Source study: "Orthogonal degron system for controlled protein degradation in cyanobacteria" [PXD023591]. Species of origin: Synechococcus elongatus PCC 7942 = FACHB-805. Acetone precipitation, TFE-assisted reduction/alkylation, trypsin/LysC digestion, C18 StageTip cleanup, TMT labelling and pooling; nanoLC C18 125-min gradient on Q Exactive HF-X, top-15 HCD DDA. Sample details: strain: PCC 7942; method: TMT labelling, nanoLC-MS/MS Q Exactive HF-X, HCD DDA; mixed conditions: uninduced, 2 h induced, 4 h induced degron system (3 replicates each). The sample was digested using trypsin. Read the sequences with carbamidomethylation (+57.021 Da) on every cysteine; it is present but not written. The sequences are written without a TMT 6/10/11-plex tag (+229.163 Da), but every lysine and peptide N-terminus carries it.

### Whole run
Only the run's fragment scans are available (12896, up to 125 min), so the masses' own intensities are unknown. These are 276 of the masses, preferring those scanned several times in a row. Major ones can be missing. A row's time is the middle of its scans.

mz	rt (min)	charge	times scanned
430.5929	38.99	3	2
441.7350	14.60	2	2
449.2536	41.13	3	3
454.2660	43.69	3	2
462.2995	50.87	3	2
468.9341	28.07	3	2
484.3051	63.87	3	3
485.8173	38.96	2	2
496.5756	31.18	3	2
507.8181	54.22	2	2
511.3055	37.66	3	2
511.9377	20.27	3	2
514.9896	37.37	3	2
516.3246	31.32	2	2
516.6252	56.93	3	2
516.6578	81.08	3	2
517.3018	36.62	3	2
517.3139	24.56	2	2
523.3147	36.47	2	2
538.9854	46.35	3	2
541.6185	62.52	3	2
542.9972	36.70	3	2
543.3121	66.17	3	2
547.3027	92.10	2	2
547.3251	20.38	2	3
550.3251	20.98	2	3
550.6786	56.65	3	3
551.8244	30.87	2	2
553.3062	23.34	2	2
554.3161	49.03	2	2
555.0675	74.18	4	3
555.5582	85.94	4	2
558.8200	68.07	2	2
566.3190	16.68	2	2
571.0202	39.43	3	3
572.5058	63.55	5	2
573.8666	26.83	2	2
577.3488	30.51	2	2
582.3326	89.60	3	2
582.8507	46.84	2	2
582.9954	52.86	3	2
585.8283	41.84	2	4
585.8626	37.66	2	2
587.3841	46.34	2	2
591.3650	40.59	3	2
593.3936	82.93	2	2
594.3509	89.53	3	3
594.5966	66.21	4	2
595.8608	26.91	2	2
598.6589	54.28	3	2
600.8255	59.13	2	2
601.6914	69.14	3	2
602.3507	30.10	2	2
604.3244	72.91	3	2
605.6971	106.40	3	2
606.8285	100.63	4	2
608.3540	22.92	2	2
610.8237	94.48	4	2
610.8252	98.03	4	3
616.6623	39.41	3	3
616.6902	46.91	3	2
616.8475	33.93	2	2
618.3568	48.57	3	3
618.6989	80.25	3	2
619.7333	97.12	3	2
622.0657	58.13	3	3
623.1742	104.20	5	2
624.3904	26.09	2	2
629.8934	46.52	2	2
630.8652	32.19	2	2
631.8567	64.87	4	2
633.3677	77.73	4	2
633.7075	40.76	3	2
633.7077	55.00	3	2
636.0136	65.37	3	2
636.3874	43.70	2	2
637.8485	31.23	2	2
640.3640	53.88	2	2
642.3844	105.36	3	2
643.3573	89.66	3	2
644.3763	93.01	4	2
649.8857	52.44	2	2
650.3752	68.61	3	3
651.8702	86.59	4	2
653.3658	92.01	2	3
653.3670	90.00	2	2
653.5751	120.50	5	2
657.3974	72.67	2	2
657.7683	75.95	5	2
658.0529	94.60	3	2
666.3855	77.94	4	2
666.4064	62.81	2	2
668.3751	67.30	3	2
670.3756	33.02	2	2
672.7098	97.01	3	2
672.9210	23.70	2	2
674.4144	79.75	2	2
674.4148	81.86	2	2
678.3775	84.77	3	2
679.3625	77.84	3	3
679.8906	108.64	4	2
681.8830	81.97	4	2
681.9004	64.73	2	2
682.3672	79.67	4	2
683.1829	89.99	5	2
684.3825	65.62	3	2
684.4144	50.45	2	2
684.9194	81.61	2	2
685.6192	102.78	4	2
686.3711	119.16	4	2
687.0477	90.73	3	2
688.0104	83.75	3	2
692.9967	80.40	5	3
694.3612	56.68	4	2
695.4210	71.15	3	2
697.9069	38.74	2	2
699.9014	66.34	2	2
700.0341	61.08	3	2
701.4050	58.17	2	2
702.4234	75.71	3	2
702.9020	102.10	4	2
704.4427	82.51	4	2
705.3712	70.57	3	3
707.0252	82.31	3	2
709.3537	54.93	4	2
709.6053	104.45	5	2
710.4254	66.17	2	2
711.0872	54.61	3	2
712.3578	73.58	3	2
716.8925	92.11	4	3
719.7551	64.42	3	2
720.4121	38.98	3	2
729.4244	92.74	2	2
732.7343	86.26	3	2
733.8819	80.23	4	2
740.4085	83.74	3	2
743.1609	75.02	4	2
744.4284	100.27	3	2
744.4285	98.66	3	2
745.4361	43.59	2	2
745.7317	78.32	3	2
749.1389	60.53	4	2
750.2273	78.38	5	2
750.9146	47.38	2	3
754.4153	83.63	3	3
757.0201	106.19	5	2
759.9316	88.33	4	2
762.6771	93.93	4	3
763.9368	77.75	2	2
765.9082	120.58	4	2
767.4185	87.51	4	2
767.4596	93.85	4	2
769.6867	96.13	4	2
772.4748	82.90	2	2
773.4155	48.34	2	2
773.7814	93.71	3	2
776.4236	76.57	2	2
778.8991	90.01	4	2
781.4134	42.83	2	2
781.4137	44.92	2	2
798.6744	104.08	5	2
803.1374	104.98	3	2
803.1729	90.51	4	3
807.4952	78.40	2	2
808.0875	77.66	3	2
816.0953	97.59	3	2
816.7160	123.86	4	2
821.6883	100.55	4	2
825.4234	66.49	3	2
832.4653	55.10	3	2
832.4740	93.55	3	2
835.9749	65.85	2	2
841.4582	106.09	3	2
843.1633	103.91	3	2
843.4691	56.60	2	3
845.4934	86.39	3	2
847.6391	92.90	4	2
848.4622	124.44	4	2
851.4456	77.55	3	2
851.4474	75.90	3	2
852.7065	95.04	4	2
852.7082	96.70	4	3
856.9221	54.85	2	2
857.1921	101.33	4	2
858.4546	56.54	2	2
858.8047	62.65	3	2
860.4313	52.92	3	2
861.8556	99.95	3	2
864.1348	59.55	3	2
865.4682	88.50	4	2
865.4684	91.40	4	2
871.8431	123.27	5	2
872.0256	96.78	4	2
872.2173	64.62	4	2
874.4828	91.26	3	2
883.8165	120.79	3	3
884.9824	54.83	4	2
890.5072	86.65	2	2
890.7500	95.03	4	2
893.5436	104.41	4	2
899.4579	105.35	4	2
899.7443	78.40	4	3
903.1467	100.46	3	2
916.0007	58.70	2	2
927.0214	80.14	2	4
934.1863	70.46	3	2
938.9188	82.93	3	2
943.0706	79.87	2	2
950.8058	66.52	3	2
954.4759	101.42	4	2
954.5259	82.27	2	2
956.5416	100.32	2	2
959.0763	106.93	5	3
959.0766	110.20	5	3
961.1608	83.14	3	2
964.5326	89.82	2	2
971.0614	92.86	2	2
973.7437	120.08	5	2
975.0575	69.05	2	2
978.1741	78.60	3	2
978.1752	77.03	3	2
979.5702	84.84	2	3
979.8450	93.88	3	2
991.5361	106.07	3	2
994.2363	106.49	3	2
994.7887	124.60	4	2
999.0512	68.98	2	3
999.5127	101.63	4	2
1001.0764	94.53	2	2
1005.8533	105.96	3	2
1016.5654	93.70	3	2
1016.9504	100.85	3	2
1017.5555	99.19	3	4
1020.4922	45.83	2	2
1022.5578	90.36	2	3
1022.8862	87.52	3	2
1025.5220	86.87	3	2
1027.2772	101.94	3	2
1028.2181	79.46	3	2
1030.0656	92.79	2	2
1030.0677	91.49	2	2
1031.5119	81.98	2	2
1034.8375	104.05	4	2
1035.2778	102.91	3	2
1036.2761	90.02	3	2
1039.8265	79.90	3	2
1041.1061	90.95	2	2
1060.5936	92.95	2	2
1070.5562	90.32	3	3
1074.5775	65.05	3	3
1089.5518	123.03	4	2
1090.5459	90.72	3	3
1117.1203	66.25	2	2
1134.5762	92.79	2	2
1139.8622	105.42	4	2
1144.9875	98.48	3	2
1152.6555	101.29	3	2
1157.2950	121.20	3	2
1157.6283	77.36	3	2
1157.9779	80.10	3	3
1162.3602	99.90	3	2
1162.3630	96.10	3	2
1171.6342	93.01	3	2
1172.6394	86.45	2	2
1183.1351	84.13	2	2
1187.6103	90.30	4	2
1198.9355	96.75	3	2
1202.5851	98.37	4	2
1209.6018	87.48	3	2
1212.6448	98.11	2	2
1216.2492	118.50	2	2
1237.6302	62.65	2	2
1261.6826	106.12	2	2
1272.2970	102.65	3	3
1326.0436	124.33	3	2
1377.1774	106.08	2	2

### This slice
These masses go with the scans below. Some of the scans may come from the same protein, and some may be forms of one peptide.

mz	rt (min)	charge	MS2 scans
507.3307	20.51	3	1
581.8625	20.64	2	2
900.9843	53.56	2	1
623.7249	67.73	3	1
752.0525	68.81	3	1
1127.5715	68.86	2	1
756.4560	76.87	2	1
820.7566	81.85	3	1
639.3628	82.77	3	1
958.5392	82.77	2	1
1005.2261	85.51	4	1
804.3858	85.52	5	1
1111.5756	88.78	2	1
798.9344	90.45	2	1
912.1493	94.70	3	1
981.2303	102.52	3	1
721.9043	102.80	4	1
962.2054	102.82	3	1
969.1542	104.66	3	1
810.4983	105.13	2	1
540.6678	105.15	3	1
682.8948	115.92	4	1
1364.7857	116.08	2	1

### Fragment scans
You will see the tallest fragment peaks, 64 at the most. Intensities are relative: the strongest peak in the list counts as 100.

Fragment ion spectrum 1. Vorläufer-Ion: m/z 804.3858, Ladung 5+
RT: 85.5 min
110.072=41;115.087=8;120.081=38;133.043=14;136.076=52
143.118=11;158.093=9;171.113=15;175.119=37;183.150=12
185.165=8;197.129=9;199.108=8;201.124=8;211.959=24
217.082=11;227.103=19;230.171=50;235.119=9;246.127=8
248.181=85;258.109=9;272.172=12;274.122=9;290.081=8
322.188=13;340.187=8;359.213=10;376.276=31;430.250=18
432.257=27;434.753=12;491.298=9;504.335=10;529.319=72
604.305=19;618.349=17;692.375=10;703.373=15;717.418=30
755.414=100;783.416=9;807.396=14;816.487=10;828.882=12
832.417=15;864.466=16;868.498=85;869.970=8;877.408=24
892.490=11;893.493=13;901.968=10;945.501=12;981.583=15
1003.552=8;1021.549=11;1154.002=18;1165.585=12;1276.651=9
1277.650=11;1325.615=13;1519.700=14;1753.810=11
Proposed sequence: EAVPELIVAADTCLCEYTPHGHCGYLEVGDLSGR - confident
Source protein: Delta-aminolevulinic acid dehydratase (hemB, P43087)
Fragment annotation: {"110.072": "immonium H", "133.043": "immonium C(cam)", "136.076": "immonium Y", "143.118": "int(AV-28)", "158.093": "y1-17", "171.113": "int(AV)", "175.119": "y1", "197.129": "int(VP)", "199.108": "int(TP)", "201.124": "int(LS)", "217.082": "int(DT)", "227.103": "int(PE)", "230.171": "whole tag", "235.119": "int(PH)", "246.127": "int(CL-28)", "258.109": "int(AAD)", "274.122": "int(CL)", "290.081": "int(CE)", "340.187": "int(PEL)", "359.213": "b1", "430.250": "b2", "432.257": "y4", "529.319": "b3", "604.305": "y6", "703.373": "y7", "755.414": "b5", "828.882": "y15(2+)", "832.417": "y8", "868.498": "b6", "877.408": "y16(2+)", "945.501": "y9", "981.583": "b7", "1154.002": "y20(2+)", "1165.585": "y11", "1325.615": "y12", "1519.700": "y14", "1753.810": "y16"}
Probable co-eluting peptide: GMTVVVADTGDIQSIATFTPR/3 at m/z 803.43, with y2 272.172, b4 618.349, y6 692.375, b5 717.418, b6 816.487, y8 892.490

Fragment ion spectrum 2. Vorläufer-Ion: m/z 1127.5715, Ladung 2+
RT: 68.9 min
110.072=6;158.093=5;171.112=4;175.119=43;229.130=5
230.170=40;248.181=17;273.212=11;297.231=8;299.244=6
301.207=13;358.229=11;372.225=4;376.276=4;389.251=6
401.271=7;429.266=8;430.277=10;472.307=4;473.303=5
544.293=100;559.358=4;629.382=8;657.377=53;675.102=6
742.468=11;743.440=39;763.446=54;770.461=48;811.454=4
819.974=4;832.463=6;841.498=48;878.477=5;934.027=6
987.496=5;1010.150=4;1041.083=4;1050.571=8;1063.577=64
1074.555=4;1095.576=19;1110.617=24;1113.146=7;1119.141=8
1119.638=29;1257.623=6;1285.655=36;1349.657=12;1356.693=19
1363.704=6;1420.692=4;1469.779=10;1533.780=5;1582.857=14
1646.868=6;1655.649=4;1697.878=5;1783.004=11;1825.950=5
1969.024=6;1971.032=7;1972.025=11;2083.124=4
Proposed sequence: AGADIIAPSGM[+15.9949]M[+15.9949]DGFVATIR - confident
Source protein: Delta-aminolevulinic acid dehydratase (hemB, P43087)
Fragment annotation: {"158.093": "y1-17", "171.112": "int(VA)", "175.119": "y1", "230.170": "whole tag", "273.212": "a1", "301.207": "b1", "358.229": "b2", "372.225": "y3-17", "389.251": "y3", "401.271": "a3", "429.266": "b3", "544.293": "b4", "559.358": "y5", "629.382": "a5", "657.377": "b5", "742.468": "a6", "763.446": "y7", "770.461": "b6", "841.498": "b7", "878.477": "y8", "1095.576": "precursor-64(2+)", "1349.657": "y13-64", "1420.692": "y14-64", "1533.780": "y15-64", "1646.868": "y16-64"}

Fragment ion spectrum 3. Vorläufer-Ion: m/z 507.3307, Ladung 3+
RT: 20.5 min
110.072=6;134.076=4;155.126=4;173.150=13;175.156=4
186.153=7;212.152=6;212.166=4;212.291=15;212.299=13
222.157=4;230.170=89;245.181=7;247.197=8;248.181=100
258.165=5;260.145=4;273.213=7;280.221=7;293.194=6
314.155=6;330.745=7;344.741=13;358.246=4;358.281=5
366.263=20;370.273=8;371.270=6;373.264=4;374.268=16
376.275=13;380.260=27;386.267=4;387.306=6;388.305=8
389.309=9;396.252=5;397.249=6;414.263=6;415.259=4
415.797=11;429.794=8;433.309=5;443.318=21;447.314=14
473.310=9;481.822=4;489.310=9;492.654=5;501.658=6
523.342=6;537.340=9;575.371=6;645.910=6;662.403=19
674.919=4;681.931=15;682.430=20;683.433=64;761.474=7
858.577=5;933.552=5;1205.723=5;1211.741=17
Proposed sequence: KTAVSQAK - confident
Source protein: Delta-aminolevulinic acid dehydratase (hemB, P43087)
Fragment annotation: {"230.170": "whole tag", "344.741": "b2(2+)", "376.275": "y1", "380.260": "b3(2+)", "429.794": "b4(2+)", "447.314": "y2", "473.310": "b5(2+)", "501.658": "precursor-17(3+)", "537.340": "b6(2+)", "575.371": "y3", "662.403": "y4", "761.474": "y5", "858.577": "b4", "933.552": "y7"}

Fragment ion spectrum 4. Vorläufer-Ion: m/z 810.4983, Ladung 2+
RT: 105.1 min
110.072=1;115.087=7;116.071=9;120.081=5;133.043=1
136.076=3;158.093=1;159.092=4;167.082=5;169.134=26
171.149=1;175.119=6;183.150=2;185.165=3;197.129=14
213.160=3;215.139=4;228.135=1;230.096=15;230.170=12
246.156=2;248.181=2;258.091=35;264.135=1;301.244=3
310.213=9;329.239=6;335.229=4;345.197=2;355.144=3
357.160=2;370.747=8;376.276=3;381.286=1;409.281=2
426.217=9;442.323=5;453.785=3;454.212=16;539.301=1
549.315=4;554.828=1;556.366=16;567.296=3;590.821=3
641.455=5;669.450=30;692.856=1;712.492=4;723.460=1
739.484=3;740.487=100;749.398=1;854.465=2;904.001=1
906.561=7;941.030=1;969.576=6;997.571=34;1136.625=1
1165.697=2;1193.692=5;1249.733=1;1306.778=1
Proposed sequence: VINLAPCPVLVVP - fairly confident
Source protein: UspA domain-containing protein (Synpcc7942_1115, Q31P74)
Fragment annotation: {"116.071": "y1", "133.043": "immonium C(cam)", "185.165": "int(VL-28)", "197.129": "y2-18", "213.160": "int(VL)", "215.139": "y2", "228.135": "int(IN)", "230.096": "int(PC-28)", "230.170": "whole tag", "258.091": "int(PC)", "301.244": "a1", "310.213": "int(PVL)", "329.239": "b1", "355.144": "int(PCP)", "357.160": "int(CPV)", "409.281": "y4-18", "442.323": "b2", "454.212": "int(PCPV)", "556.366": "b3", "567.296": "int(PCPVL)", "641.455": "a4", "669.450": "b4", "712.492": "a5", "723.460": "b5-17", "740.487": "b5", "969.576": "a7", "997.571": "b7", "1165.697": "a9", "1193.692": "b9", "1306.778": "b10"}

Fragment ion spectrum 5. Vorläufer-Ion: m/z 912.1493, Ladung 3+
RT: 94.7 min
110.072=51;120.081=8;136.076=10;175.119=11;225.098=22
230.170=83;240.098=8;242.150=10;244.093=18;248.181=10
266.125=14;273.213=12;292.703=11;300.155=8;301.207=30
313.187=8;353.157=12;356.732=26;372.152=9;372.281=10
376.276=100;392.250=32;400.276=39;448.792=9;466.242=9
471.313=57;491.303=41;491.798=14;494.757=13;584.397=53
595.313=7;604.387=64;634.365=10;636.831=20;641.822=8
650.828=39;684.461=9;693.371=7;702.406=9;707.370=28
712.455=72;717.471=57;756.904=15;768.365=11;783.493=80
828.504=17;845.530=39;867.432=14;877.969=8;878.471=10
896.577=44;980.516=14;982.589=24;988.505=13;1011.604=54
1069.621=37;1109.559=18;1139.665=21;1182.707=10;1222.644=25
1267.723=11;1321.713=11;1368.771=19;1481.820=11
Proposed sequence: SREAWEPSQLVLELVQQYSSR - fairly confident
Source protein: UspA domain-containing protein (Synpcc7942_1115, Q31P74)
Fragment annotation: {"136.076": "immonium Y", "175.119": "y1", "230.170": "whole tag", "494.757": "b6(2+)", "641.822": "b9-18(2+)", "650.828": "b9(2+)", "707.370": "b10(2+)", "756.904": "b11(2+)", "768.365": "y6", "867.432": "y7", "877.969": "b13(2+)", "878.471": "b13(2+)+i", "980.516": "y8", "988.505": "b6", "1109.559": "y9", "1222.644": "y10", "1321.713": "y11"}
Probable co-eluting peptide: AVALQALDQQVDALSHQILDK/3 at m/z 912.19, with y1 376.276, b2 400.276, b3 471.313, y2 491.303, b4 584.397, y3 604.387, b5 712.455, y4 717.471, b6 783.493, y5 845.530, b7 896.577, y6 982.589, b8 1011.604, y7 1069.621, b9 1139.665, y8 1182.707, b10 1267.723, y10 1368.771, b12 1481.820

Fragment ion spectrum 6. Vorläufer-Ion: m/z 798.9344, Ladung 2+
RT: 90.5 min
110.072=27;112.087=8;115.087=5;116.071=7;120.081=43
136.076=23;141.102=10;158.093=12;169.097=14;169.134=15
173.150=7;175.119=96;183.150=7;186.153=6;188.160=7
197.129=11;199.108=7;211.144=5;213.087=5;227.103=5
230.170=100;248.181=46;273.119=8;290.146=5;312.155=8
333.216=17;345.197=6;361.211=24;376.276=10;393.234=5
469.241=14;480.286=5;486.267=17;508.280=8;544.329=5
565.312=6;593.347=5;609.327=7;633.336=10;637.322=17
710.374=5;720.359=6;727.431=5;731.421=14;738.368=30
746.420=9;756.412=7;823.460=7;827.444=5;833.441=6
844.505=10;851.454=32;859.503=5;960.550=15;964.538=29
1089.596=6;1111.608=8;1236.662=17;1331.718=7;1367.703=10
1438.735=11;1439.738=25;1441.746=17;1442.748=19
Proposed sequence: MFETILFPVDR - confident
Source protein: UspA domain-containing protein (Synpcc7942_1115, Q31P74)
Fragment annotation: {"112.087": "immonium R-17", "120.081": "immonium F", "158.093": "y1-17", "169.134": "int(PV-28)", "175.119": "y1", "197.129": "int(PV)", "230.170": "whole tag", "273.119": "y2-17", "290.146": "y2", "312.155": "int(PVD)", "333.216": "a1", "361.211": "b1", "469.241": "y4-17", "480.286": "a2", "486.267": "y4", "508.280": "b2", "609.327": "a3", "633.336": "y5", "637.322": "b3", "710.374": "a4", "720.359": "b4-18", "738.368": "b4", "746.420": "y6", "823.460": "a5", "833.441": "b5-18", "851.454": "b5", "859.503": "y7", "960.550": "y8", "964.538": "b6", "1089.596": "y9", "1111.608": "b7", "1236.662": "y10"}

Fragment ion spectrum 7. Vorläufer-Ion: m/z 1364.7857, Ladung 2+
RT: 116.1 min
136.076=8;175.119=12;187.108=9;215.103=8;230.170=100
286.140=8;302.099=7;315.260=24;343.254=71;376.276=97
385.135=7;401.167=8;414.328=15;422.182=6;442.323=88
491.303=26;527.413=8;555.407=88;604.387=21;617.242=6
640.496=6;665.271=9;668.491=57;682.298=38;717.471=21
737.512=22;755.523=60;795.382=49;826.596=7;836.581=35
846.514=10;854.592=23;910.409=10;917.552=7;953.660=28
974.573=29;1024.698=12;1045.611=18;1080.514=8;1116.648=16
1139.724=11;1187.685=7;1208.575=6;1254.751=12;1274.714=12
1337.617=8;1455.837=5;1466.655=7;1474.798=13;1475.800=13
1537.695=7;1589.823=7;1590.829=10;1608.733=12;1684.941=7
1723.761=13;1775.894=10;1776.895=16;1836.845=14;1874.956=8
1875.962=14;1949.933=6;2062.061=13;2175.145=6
Proposed sequence: LVLLSVVADDAESAAAGAELLDK - fairly confident
Source protein: UspA domain-containing protein (Synpcc7942_1115, Q31P74)
Fragment annotation: {"187.108": "int(SV)", "230.170": "whole tag", "286.140": "int(VAD)", "302.099": "int(ADD)", "315.260": "a1", "343.254": "b1", "376.276": "y1", "401.167": "int(VADD)", "414.328": "a2", "442.323": "b2", "491.303": "y2", "527.413": "a3", "555.407": "b3", "604.387": "y3", "640.496": "a4", "668.491": "b4", "717.471": "y4", "737.512": "b5-18", "755.523": "b5", "826.596": "a6", "836.581": "b6-18", "846.514": "y5", "854.592": "b6", "917.552": "y6", "953.660": "b7", "974.573": "y7", "1024.698": "b8", "1045.611": "y8", "1116.648": "y9", "1139.724": "b9", "1187.685": "y10", "1254.751": "b10", "1274.714": "y11", "1474.798": "y13", "1475.800": "y13+i", "1589.823": "y14", "1590.829": "y14+i", "1775.894": "y16", "1776.895": "y16+i", "1874.956": "y17", "1875.962": "y17+i"}

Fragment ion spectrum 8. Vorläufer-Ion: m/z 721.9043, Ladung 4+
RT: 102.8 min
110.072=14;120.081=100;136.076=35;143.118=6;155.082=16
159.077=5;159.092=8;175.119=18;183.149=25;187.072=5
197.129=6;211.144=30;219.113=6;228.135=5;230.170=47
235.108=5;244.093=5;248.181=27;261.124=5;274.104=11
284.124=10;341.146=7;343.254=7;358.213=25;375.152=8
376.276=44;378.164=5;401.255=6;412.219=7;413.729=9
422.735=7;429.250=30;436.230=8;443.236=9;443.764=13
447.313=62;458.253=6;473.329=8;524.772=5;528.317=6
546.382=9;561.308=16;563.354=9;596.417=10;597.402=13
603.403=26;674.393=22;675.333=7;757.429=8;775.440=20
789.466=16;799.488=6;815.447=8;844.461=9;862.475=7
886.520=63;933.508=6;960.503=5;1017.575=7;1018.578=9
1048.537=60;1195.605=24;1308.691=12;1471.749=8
Proposed sequence: ETTLTSADFIYPLFAVPGEGVAK - confident
Source protein: Delta-aminolevulinic acid dehydratase (hemB, P43087)
Fragment annotation: {"120.081": "immonium F", "136.076": "immonium Y", "155.082": "int(PG)", "159.077": "int(SA)", "183.149": "int(PL-28)", "187.072": "int(AD)", "197.129": "int(VP)", "211.144": "int(PL)", "219.113": "int(FA)", "228.135": "int(GVA)", "230.170": "whole tag", "244.093": "int(GEG)", "261.124": "int(YP)", "274.104": "int(SAD)", "284.124": "int(PGE)", "341.146": "int(PGEG)", "358.213": "y5-17(2+)", "375.152": "int(TSAD)", "376.276": "y1", "429.250": "int(PLFA)", "443.764": "y7(2+)", "447.313": "y2", "528.317": "int(PLFAV)", "546.382": "y3", "561.308": "b3", "603.403": "y4", "674.393": "b4", "757.429": "b5-18", "775.440": "b5", "789.466": "y6", "844.461": "b6-18", "862.475": "b6", "886.520": "y7", "933.508": "b7", "1048.537": "b8", "1195.605": "b9", "1308.691": "b10", "1471.749": "b11"}

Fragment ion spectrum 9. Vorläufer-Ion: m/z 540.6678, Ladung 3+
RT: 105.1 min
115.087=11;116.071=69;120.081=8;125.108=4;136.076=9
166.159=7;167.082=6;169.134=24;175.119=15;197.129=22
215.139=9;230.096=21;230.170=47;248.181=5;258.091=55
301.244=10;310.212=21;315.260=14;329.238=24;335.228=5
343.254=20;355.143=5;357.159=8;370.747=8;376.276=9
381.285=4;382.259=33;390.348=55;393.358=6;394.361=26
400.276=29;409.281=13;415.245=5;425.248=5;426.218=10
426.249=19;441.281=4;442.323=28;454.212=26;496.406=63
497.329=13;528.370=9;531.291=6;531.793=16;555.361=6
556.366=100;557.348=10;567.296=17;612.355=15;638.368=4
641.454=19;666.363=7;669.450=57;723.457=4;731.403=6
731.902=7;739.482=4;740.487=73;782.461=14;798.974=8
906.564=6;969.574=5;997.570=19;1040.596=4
The same neutral mass as scan 4, in a different charge state and at about the same time. Shared peaks include that scan's b1, b2, b3, b4, b5, b7, y1 and y2.
Proposed sequence: VINLAPCPVLVVP - confident
Source protein: UspA domain-containing protein (Synpcc7942_1115, Q31P74)
Fragment annotation: {"116.071": "y1", "197.129": "y2-18", "215.139": "y2", "230.170": "whole tag", "301.244": "a1", "310.212": "int(PVL)", "329.238": "b1", "355.143": "int(PCP)", "357.159": "int(CPV)", "409.281": "y4-18", "442.323": "b2", "454.212": "int(PCPV)", "528.370": "a3", "556.366": "b3", "567.296": "int(PCPVL)", "641.454": "a4", "666.363": "int(PCPVLV)", "669.450": "b4", "723.457": "b5-17", "740.487": "b5", "969.574": "a7", "997.570": "b7"}

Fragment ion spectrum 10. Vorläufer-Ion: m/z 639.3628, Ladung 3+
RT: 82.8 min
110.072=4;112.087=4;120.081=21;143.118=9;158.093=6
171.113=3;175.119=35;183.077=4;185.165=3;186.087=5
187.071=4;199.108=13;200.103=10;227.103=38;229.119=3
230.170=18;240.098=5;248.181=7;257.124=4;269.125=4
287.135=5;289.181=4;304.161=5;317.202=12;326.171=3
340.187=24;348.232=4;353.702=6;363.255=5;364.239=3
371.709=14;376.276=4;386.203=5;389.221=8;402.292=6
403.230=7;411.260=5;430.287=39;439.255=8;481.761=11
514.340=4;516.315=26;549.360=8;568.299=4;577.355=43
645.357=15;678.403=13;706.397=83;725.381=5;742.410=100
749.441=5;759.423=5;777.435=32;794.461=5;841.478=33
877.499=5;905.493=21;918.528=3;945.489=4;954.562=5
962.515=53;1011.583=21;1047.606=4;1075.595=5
Proposed sequence: SLFEAQGIVPEIVER - confident
Source protein: UspA domain-containing protein (Synpcc7942_1115, Q31P74)
Fragment annotation: {"112.087": "immonium R-17", "120.081": "immonium F", "143.118": "int(GI-28)", "158.093": "y1-17", "171.113": "int(GI)", "175.119": "y1", "186.087": "int(QG)", "199.108": "int(PE-28)", "200.103": "int(AQ)", "227.103": "int(PE)", "229.119": "int(VE)", "230.170": "whole tag", "257.124": "int(AQG)", "287.135": "y2-17", "304.161": "y2", "317.202": "b1", "326.171": "int(VPE)", "340.187": "int(PEI)", "371.709": "y6(2+)", "386.203": "y3-17", "402.292": "a2", "403.230": "y3", "430.287": "b2", "439.255": "int(IVPE)", "516.315": "y4", "549.360": "a3", "568.299": "int(PEIVE)", "577.355": "b3", "645.357": "y5", "678.403": "a4", "706.397": "b4", "725.381": "y6-17", "742.410": "y6", "749.441": "a5", "759.423": "b5-18", "777.435": "b5", "841.478": "y7", "877.499": "a6", "905.493": "b6", "945.489": "b7-17", "954.562": "y8", "962.515": "b7", "1011.583": "y9", "1047.606": "a8", "1075.595": "b8"}

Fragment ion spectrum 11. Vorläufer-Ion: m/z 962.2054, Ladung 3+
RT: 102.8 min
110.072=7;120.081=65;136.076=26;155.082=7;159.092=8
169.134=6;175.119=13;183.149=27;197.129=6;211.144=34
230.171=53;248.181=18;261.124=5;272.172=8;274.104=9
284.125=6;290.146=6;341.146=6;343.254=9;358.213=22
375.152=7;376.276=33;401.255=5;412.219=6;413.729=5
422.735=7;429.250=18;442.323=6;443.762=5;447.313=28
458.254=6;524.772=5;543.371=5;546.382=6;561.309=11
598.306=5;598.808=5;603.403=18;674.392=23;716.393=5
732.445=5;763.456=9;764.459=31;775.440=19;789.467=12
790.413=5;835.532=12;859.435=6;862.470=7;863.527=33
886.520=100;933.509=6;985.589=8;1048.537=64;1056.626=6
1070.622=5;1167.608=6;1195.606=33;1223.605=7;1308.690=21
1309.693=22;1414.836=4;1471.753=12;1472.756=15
Same neutral mass as scan 8, at another charge and at about the same time. Recurring here: scan 8's b11, y1, y2, y3, y4, y6, y7 and y7(2+).
Proposed sequence: ETTLTSADFIYPLFAVPGEGVAK - fairly confident
Source protein: Delta-aminolevulinic acid dehydratase (hemB, P43087)
Fragment annotation: {"120.081": "immonium F", "136.076": "immonium Y", "155.082": "int(PG)", "169.134": "int(VP-28)", "183.149": "int(PL-28)", "197.129": "int(VP)", "211.144": "int(PL)", "230.171": "whole tag", "261.124": "int(YP)", "274.104": "int(SAD)", "284.125": "int(PGE)", "341.146": "int(PGEG)", "358.213": "y5-17(2+)", "375.152": "int(TSAD)", "376.276": "y1", "429.250": "int(PLFA)", "443.762": "y7(2+)", "447.313": "y2", "546.382": "y3", "561.309": "b3", "603.403": "y4", "674.392": "b4", "732.445": "y5", "775.440": "b5", "789.467": "y6", "862.470": "b6", "886.520": "y7", "933.509": "b7", "985.589": "y8", "1048.537": "b8", "1056.626": "y9", "1167.608": "a9", "1195.606": "b9", "1308.690": "b10", "1309.693": "b10+i", "1471.753": "b11", "1472.756": "b11+i"}

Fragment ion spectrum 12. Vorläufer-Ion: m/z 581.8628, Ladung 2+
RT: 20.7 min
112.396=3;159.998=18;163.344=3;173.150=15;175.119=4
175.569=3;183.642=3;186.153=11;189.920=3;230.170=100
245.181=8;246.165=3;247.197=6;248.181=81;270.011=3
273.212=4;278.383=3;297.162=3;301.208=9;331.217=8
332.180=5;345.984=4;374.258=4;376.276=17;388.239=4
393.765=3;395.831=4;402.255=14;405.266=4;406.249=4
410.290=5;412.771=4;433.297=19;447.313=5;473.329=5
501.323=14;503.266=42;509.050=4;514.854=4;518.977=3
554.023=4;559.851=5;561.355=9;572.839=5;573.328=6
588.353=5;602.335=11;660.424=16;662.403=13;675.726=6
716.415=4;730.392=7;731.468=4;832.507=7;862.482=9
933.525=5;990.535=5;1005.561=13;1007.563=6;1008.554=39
Against scan 3, this peptide measures about 357.26 Da lighter. The peaks in common include scan 3's y1, y2 and y4. Moved by the same mass: that scan's b4 to 501.323 (b3 here).
Proposed sequence: TAVSQAK - confident
Source protein: Delta-aminolevulinic acid dehydratase (hemB, P43087)
Fragment annotation: {"230.170": "whole tag", "331.217": "b1", "374.258": "a2", "376.276": "y1", "402.255": "b2", "447.313": "y2", "473.329": "a3", "501.323": "b3", "588.353": "b4", "662.403": "y4", "716.415": "b5", "832.507": "y6"}

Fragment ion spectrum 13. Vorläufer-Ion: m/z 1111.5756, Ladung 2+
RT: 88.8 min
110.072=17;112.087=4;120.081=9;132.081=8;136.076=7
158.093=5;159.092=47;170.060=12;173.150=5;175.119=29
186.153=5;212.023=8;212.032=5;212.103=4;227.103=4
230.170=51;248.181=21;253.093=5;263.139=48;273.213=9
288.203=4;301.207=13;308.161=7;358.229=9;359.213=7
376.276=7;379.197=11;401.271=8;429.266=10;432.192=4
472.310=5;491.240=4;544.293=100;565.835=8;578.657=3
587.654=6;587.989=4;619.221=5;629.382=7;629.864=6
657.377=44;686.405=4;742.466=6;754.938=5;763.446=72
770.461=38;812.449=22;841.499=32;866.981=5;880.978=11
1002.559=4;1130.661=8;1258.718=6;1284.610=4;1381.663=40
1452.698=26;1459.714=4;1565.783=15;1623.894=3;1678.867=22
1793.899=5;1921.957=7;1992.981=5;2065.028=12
Compared with scan 2, the neutral mass is about 31.99 Da lighter. Recurring here: that scan's b2, b3, b4, b5, b6, b7, y1 and y7.
Proposed sequence: AGADIIAPSGMMDGFVATIR - confident
Source protein: Delta-aminolevulinic acid dehydratase (hemB, P43087)
Fragment annotation: {"112.087": "immonium R-17", "120.081": "immonium F", "158.093": "y1-17", "175.119": "y1", "230.170": "whole tag", "273.213": "a1", "288.203": "y2", "301.207": "b1", "358.229": "b2", "401.271": "a3", "429.266": "b3", "544.293": "b4", "619.221": "int(PSGMMD)", "629.382": "a5", "657.377": "b5", "742.466": "a6", "763.446": "y7", "770.461": "b6", "841.499": "b7", "1284.610": "y12", "1381.663": "y13", "1452.698": "y14", "1459.714": "b13", "1565.783": "y15", "1678.867": "y16", "1793.899": "y17", "1921.957": "y19"}

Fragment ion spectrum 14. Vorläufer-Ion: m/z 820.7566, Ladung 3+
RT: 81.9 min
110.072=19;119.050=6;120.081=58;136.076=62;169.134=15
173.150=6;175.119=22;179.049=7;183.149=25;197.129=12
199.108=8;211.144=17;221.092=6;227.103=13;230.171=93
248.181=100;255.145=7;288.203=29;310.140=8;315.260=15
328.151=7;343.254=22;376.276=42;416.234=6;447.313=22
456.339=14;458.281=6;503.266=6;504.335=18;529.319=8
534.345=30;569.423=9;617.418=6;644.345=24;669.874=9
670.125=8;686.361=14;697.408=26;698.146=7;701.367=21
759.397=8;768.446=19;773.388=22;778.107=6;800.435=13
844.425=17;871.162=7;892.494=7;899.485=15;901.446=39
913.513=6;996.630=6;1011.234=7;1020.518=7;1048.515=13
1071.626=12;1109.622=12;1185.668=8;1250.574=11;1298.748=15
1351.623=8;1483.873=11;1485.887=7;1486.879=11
Proposed sequence: DALDEAGFSDTPIMAYSAK - confident
Source protein: Delta-aminolevulinic acid dehydratase (hemB, P43087)
Fragment annotation: {"120.081": "immonium F", "136.076": "immonium Y", "230.171": "whole tag", "376.276": "y1", "416.234": "b2", "447.313": "y2", "529.319": "b3", "534.345": "y3", "644.345": "b4", "697.408": "y4", "768.446": "y5", "773.388": "b5", "844.425": "b6", "899.485": "y6", "901.446": "b7", "1020.518": "a8", "1048.515": "b8", "1109.622": "y8", "1250.574": "b10", "1351.623": "b11"}

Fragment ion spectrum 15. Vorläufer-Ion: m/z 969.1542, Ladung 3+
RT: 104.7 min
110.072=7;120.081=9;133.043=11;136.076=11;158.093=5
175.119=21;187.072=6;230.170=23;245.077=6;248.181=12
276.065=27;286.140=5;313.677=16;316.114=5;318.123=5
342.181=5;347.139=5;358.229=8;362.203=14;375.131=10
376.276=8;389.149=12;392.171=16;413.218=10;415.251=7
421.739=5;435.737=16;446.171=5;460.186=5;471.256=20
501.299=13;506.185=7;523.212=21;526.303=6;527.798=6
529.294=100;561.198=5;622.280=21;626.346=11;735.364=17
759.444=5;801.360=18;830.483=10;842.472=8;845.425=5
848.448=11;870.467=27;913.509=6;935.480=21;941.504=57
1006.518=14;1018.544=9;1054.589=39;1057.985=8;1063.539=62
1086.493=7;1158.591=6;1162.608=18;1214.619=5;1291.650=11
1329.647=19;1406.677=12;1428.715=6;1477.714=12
Proposed sequence: QGNPPFAICDVADEVGASLIVMGCR - fairly confident
Source protein: UspA domain-containing protein (Synpcc7942_1115, Q31P74)
Fragment annotation: {"120.081": "immonium F", "133.043": "immonium C(cam)", "158.093": "y1-17", "175.119": "y1", "187.072": "int(AD)", "230.170": "whole tag", "245.077": "int(DE)", "276.065": "int(CD)", "286.140": "int(DVA)", "316.114": "int(ADE)", "318.123": "y2-17", "342.181": "int(PPF)", "358.229": "b1", "375.131": "int(CDV)", "389.149": "int(ICD)", "392.171": "y3", "413.218": "int(PPFA)", "415.251": "b2", "446.171": "int(CDVA)", "460.186": "int(AICD)", "501.299": "a3", "506.185": "y4-17", "523.212": "y4", "526.303": "int(PPFAI)", "529.294": "b3", "622.280": "y5", "626.346": "b4", "735.364": "y6", "842.472": "a6", "848.448": "y7", "870.467": "b6", "913.509": "a7", "935.480": "y8", "941.504": "b7", "1006.518": "y9", "1054.589": "b8", "1063.539": "y10", "1162.608": "y11", "1214.619": "b9", "1291.650": "y12", "1329.647": "b10", "1406.677": "y13", "1428.715": "b11", "1477.714": "y14"}

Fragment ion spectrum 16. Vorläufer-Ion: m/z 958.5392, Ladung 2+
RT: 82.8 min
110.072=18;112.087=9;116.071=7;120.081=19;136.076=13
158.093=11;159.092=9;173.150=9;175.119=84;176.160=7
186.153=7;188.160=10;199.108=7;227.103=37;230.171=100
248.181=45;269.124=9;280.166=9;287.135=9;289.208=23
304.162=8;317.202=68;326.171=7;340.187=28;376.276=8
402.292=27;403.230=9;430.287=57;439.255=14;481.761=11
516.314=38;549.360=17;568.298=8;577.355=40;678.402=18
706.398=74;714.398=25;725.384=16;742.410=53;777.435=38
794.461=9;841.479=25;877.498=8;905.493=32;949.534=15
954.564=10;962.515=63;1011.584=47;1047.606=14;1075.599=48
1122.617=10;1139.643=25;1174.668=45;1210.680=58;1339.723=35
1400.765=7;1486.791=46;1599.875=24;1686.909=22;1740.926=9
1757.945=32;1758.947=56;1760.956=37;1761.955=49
The same neutral mass as scan 10, at another charge and at about the same time. The peaks in common include that scan's y1, y2, y3, y4, y6, y7, y8 and y9.
Proposed sequence: SLFEAQGIVPEIVER - confident
Source protein: UspA domain-containing protein (Synpcc7942_1115, Q31P74)
Fragment annotation: {"112.087": "immonium R-17", "120.081": "immonium F", "158.093": "y1-17", "175.119": "y1", "199.108": "int(PE-28)", "227.103": "int(PE)", "230.171": "whole tag", "287.135": "y2-17", "289.208": "a1", "304.162": "y2", "317.202": "b1", "326.171": "int(VPE)", "340.187": "int(PEI)", "402.292": "a2", "403.230": "y3", "430.287": "b2", "439.255": "int(IVPE)", "516.314": "y4", "549.360": "a3", "568.298": "int(PEIVE)", "577.355": "b3", "678.402": "a4", "706.398": "b4", "725.384": "y6-17", "742.410": "y6", "777.435": "b5", "841.479": "y7", "877.498": "a6", "905.493": "b6", "949.534": "precursor-18(2+)", "954.564": "y8", "962.515": "b7", "1011.584": "y9", "1047.606": "a8", "1075.599": "b8", "1122.617": "y10-17", "1139.643": "y10", "1174.668": "b9", "1210.680": "y11", "1339.723": "y12", "1400.765": "b11", "1486.791": "y13", "1599.875": "y14"}

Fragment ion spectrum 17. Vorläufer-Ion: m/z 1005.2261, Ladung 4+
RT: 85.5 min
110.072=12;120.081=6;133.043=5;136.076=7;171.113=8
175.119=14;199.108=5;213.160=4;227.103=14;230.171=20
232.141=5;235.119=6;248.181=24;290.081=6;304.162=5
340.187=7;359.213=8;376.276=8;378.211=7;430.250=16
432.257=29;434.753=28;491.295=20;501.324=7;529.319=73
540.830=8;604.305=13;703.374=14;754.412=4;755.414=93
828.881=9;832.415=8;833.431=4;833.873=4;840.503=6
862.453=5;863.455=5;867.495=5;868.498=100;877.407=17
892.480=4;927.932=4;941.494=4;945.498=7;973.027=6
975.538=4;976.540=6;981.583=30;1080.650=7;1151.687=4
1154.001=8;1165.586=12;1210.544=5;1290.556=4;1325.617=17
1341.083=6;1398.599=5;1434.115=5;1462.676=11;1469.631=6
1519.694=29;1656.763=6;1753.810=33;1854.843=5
Same neutral mass as scan 1, at another charge and at about the same time. The peaks in common include that scan's y9, y11, y12, y14, y15(2+), y16, y16(2+) and y20(2+).
Proposed sequence: EAVPELIVAADTCLCEYTPHGHCGYLEVGDLSGR - confident
Source protein: Delta-aminolevulinic acid dehydratase (hemB, P43087)
Fragment annotation: {"110.072": "immonium H", "133.043": "immonium C(cam)", "136.076": "immonium Y", "171.113": "int(AV)", "175.119": "y1", "199.108": "int(TP)", "213.160": "int(IV)", "227.103": "int(PE)", "230.171": "whole tag", "232.141": "y2", "235.119": "int(PH)", "290.081": "int(CE)", "340.187": "int(PEL)", "359.213": "b1", "430.250": "b2", "432.257": "y4", "501.324": "a3", "529.319": "b3", "604.305": "y6", "703.374": "y7", "755.414": "b5", "828.881": "y15(2+)", "832.415": "y8", "840.503": "a6", "868.498": "b6", "877.407": "y16(2+)", "927.932": "y17(2+)", "945.498": "y9", "981.583": "b7", "1080.650": "b8", "1151.687": "b9", "1154.001": "y20(2+)", "1165.586": "y11", "1210.544": "y21(2+)", "1290.556": "y22(2+)", "1325.617": "y12", "1341.083": "y23(2+)", "1398.599": "y24(2+)", "1434.115": "y25(2+)", "1462.676": "y13", "1469.631": "y26(2+)", "1519.694": "y14", "1656.763": "y15", "1753.810": "y16", "1854.843": "y17"}

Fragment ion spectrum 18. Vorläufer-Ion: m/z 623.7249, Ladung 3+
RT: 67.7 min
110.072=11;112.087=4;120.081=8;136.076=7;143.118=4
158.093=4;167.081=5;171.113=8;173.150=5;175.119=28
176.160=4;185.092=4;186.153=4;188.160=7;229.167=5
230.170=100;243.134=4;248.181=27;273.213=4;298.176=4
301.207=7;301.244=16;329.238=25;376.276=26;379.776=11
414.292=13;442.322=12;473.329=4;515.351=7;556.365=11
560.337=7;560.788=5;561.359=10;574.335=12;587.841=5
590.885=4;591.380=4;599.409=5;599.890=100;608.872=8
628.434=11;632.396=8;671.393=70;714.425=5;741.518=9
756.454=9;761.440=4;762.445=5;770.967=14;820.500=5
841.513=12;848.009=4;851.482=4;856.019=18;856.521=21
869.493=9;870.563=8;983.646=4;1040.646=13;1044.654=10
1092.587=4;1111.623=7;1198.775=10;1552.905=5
Proposed sequence: VLNDPTLELLRK - confident
Source protein: Delta-aminolevulinic acid dehydratase (hemB, P43087)
Fragment annotation: {"112.087": "immonium R-17", "230.170": "whole tag", "243.134": "int(LE)", "301.244": "a1", "329.238": "b1", "376.276": "y1", "379.776": "y4(2+)", "442.322": "b2", "515.351": "y2-17", "556.365": "b3", "590.885": "y8-18(2+)", "591.380": "y8-17(2+)", "599.890": "y8(2+)", "628.434": "y3-17", "671.393": "b4", "714.425": "y10(2+)", "741.518": "y4-17", "770.967": "y11(2+)", "851.482": "b6-18", "869.493": "b6", "870.563": "y5-17", "983.646": "y6-17", "1111.623": "b8", "1198.775": "y8"}

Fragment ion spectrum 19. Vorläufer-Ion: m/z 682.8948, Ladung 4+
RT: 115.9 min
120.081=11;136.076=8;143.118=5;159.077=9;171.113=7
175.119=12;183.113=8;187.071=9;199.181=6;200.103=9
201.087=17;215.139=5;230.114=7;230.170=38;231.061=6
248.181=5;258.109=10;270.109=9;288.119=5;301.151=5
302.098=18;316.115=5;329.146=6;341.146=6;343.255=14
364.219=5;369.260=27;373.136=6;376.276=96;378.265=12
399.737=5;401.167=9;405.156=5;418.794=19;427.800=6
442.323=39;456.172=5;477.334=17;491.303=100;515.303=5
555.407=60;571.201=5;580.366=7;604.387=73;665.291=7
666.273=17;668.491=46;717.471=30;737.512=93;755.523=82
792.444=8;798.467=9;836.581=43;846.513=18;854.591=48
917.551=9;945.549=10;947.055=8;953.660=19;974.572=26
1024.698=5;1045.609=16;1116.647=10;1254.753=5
The same neutral mass as scan 7, at another charge and at about the same time. Shared peaks include that scan's y2, y3, y4, y5, y6, y7, y8 and y9.
Proposed sequence: LVLLSVVADDAESAAAGAELLDK - confident
Source protein: UspA domain-containing protein (Synpcc7942_1115, Q31P74)
Fragment annotation: {"143.118": "int(VA-28)", "159.077": "int(SA)", "171.113": "int(VA)", "187.071": "int(AD)", "200.103": "int(AAG)", "201.087": "int(AE)", "230.114": "int(SAA)", "230.170": "whole tag", "231.061": "int(DD)", "258.109": "int(GAE)", "270.109": "int(AES-18)", "288.119": "int(AES)", "301.151": "int(SAAA)", "302.098": "int(ADD)", "316.115": "int(DAE)", "329.146": "int(AGAE)", "343.255": "b1", "373.136": "int(ADDA)", "376.276": "y1", "401.167": "int(VADD)", "442.323": "b2", "491.303": "y2", "555.407": "b3", "604.387": "y3", "668.491": "b4", "717.471": "y4", "737.512": "b5-18", "755.523": "b5", "836.581": "b6-18", "846.513": "y5", "854.591": "b6", "917.551": "y6", "953.660": "b7", "974.572": "y7", "1024.698": "b8", "1045.609": "y8", "1116.647": "y9", "1254.753": "b10"}

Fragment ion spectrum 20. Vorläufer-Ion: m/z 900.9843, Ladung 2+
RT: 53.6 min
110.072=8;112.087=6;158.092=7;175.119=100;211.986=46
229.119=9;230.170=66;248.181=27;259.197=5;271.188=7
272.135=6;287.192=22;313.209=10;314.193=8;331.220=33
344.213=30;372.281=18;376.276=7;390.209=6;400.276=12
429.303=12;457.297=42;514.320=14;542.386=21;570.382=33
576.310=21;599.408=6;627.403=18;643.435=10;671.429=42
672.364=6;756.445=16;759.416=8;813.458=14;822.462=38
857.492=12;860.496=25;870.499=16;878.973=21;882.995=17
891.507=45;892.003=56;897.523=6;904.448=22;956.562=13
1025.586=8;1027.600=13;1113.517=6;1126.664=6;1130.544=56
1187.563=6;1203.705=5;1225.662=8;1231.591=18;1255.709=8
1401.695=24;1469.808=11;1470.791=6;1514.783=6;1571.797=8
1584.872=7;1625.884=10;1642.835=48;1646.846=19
Proposed sequence: GIGLTPEGAAESVTNR - confident
Source protein: UspA domain-containing protein (Synpcc7942_1115, Q31P74)
Fragment annotation: {"112.087": "immonium R-17", "158.092": "y1-17", "175.119": "y1", "230.170": "whole tag", "259.197": "a1", "272.135": "y2-17", "287.192": "b1", "372.281": "a2", "390.209": "y3", "400.276": "b2", "429.303": "a3", "457.297": "b3", "542.386": "a4", "570.382": "b4", "576.310": "y5", "643.435": "a5", "671.429": "b5", "897.523": "b7", "904.448": "y9", "1025.586": "b9", "1113.517": "y11-17", "1130.544": "y11", "1225.662": "b11", "1231.591": "y12", "1401.695": "y14", "1514.783": "y15"}

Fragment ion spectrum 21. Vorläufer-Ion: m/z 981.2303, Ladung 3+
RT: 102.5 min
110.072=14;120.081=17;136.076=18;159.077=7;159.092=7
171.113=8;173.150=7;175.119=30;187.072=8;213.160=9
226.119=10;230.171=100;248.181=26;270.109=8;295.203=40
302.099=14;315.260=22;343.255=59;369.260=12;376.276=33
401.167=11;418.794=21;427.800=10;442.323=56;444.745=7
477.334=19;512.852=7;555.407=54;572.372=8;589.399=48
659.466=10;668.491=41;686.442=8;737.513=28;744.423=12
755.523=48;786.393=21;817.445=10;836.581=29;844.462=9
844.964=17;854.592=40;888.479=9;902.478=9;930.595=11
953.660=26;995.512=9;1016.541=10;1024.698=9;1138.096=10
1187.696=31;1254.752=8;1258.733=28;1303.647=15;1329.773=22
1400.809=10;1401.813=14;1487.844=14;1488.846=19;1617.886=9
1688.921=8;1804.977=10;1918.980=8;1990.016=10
Relative to scan 7, the neutral mass is about 213.11 Da heavier. Recurring here: scan 7's b2, b3, b4, b5, b6, b7, b8 and b10. Moved by the same mass: scan 7's y1 to 589.399 (y3 here), y4 to 930.595 (y6 here), y7 to 1187.696 (y9 here), y8 to 1258.733 (y10 here), y9 to 1329.773 (y11 here).
Proposed sequence: LVLLSVVADDAESAAAGAELLDKGR - confident
Source protein: UspA domain-containing protein (Synpcc7942_1115, Q31P74)
Fragment annotation: {"159.077": "int(SA)", "171.113": "int(VA)", "175.119": "y1", "187.072": "int(AD)", "213.160": "int(VL)", "230.171": "whole tag", "295.203": "y3(2+)", "302.099": "int(ADD)", "315.260": "a1", "343.255": "b1", "401.167": "int(VADD)", "442.323": "b2", "555.407": "b3", "572.372": "y3-17", "589.399": "y3", "668.491": "b4", "737.513": "b5-18", "744.423": "y13(2+)", "755.523": "b5", "836.581": "b6-18", "844.462": "y15(2+)", "844.964": "y15(2+)+i", "854.592": "b6", "930.595": "y6", "953.660": "b7", "1024.698": "b8", "1187.696": "y9", "1254.752": "b10", "1258.733": "y10", "1329.773": "y11", "1400.809": "y12", "1401.813": "y12+i", "1487.844": "y13", "1488.846": "y13+i"}

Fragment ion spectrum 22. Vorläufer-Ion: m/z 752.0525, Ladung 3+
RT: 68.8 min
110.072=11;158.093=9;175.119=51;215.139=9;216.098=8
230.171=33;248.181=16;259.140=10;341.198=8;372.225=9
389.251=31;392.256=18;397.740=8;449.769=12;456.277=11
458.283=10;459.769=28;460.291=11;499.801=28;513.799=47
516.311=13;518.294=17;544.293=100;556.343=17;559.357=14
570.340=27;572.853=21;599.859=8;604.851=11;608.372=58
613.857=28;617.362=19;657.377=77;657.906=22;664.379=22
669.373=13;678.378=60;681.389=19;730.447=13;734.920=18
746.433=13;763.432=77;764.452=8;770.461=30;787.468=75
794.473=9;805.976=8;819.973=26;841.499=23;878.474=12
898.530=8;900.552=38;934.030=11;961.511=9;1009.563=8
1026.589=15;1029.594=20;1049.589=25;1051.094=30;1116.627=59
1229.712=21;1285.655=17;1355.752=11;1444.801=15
The same neutral mass as scan 2, in a different charge state and at about the same time. The peaks in common include scan 2's b4, b5, b6, b7, y1, y3, y5 and y8.
Proposed sequence: AGADIIAPSGM[+15.9949]M[+15.9949]DGFVATIR - confident
Source protein: Delta-aminolevulinic acid dehydratase (hemB, P43087)
Fragment annotation: {"158.093": "y1-17", "175.119": "y1", "230.171": "whole tag", "372.225": "y3-17", "389.251": "y3", "460.291": "y4", "544.293": "b4", "559.357": "y5", "657.377": "b5", "770.461": "b6", "841.499": "b7", "878.474": "y8", "961.511": "y9-64"}
Probable co-eluting peptide: SRPQISQLSELGLVELTR/3 at m/z 752.44, with y4 518.294, y5 617.362, y6 730.447, y7 787.468, b6 898.530, y8 900.552, b7 1026.589, y9 1029.594, y10 1116.627, y11 1229.712, b10 1355.752, y13 1444.801

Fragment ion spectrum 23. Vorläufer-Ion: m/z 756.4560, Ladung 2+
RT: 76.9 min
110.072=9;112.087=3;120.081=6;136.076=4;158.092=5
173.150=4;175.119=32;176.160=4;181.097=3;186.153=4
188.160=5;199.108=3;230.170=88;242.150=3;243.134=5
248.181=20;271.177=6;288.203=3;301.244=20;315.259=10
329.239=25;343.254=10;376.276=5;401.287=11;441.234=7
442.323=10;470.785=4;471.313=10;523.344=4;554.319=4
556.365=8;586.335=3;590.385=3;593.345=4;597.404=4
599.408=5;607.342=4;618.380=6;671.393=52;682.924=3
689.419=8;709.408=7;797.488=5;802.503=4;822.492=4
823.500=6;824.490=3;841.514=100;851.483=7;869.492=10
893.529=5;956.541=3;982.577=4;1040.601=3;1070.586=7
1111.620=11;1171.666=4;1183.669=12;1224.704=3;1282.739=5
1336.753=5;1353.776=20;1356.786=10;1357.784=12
Against scan 18, the neutral mass is about 357.26 Da lighter. Shared peaks include scan 18's b1, b2, b3, b4, b6 and b8. Moved by the same mass: that scan's y8 to 841.514 (y7 here).
Proposed sequence: VLNDPTLELLR - confident
Source protein: Delta-aminolevulinic acid dehydratase (hemB, P43087)
Fragment annotation: {"112.087": "immonium R-17", "158.092": "y1-17", "175.119": "y1", "181.097": "int(PT-18)", "199.108": "int(PT)", "230.170": "whole tag", "243.134": "int(LE)", "271.177": "y2-17", "288.203": "y2", "301.244": "a1", "329.239": "b1", "401.287": "y3", "441.234": "int(PTLE)", "442.323": "b2", "554.319": "int(PTLEL)", "556.365": "b3", "671.393": "b4", "823.500": "y7-18", "824.490": "y7-17", "841.514": "y7", "851.483": "b6-18", "869.492": "b6", "956.541": "y8", "982.577": "b7", "1070.586": "y9", "1111.620": "b8", "1183.669": "y10", "1224.704": "b9"}
Probable co-eluting peptide: IQFAIGEKF/2 at m/z 755.96, with b2 471.313, y2 523.344, b3 618.380, b4 689.419, y4 709.408, b5 802.503, y5 822.492, y6 893.529, y7 1040.601

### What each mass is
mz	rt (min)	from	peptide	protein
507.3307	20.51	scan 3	KTAVSQAK	hemB
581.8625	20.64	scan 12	TAVSQAK	hemB
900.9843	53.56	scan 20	GIGLTPEGAAESVTNR	UspA domain-containing protein (Q31P74)
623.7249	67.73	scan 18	VLNDPTLELLRK	hemB
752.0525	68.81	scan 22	AGADIIAPSGM[+15.9949]M[+15.9949]DGFVATIR	hemB
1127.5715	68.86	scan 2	AGADIIAPSGM[+15.9949]M[+15.9949]DGFVATIR	hemB
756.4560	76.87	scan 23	VLNDPTLELLR	hemB
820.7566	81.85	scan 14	DALDEAGFSDTPIMAYSAK	hemB
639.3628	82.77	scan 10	SLFEAQGIVPEIVER	UspA domain-containing protein (Q31P74)
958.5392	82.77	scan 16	SLFEAQGIVPEIVER	UspA domain-containing protein (Q31P74)
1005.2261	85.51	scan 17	EAVPELIVAADTCLCEYTPHGHCGYLEVGDLSGR	hemB
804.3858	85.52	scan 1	EAVPELIVAADTCLCEYTPHGHCGYLEVGDLSGR	hemB
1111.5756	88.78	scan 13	AGADIIAPSGMMDGFVATIR	hemB
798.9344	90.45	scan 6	MFETILFPVDR	UspA domain-containing protein (Q31P74)
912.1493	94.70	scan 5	SREAWEPSQLVLELVQQYSSR	UspA domain-containing protein (Q31P74)
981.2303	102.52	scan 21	LVLLSVVADDAESAAAGAELLDKGR	UspA domain-containing protein (Q31P74)
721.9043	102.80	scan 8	ETTLTSADFIYPLFAVPGEGVAK	hemB
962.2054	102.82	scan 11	ETTLTSADFIYPLFAVPGEGVAK	hemB
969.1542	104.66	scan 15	QGNPPFAICDVADEVGASLIVMGCR	UspA domain-containing protein (Q31P74)
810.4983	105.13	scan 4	VINLAPCPVLVVP	UspA domain-containing protein (Q31P74)
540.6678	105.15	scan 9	VINLAPCPVLVVP	UspA domain-containing protein (Q31P74)
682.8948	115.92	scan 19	LVLLSVVADDAESAAAGAELLDK	UspA domain-containing protein (Q31P74)
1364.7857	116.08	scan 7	LVLLSVVADDAESAAAGAELLDK	UspA domain-containing protein (Q31P74)

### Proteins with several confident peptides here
- Scans 1, 2, 3, 8, 11, 12, 13, 14, 17, 18, 22 and 23: 8 peptides of Delta-aminolevulinic acid dehydratase (hemB, P43087). These scans cover residues 22-44 and 107-198 of its 326 residues.
- Scans 4, 5, 6, 7, 9, 10, 15, 16, 19, 20 and 21: 8 peptides of UspA domain-containing protein (Synpcc7942_1115, Q31P74). These scans cover residues 1-126 of its 126 residues.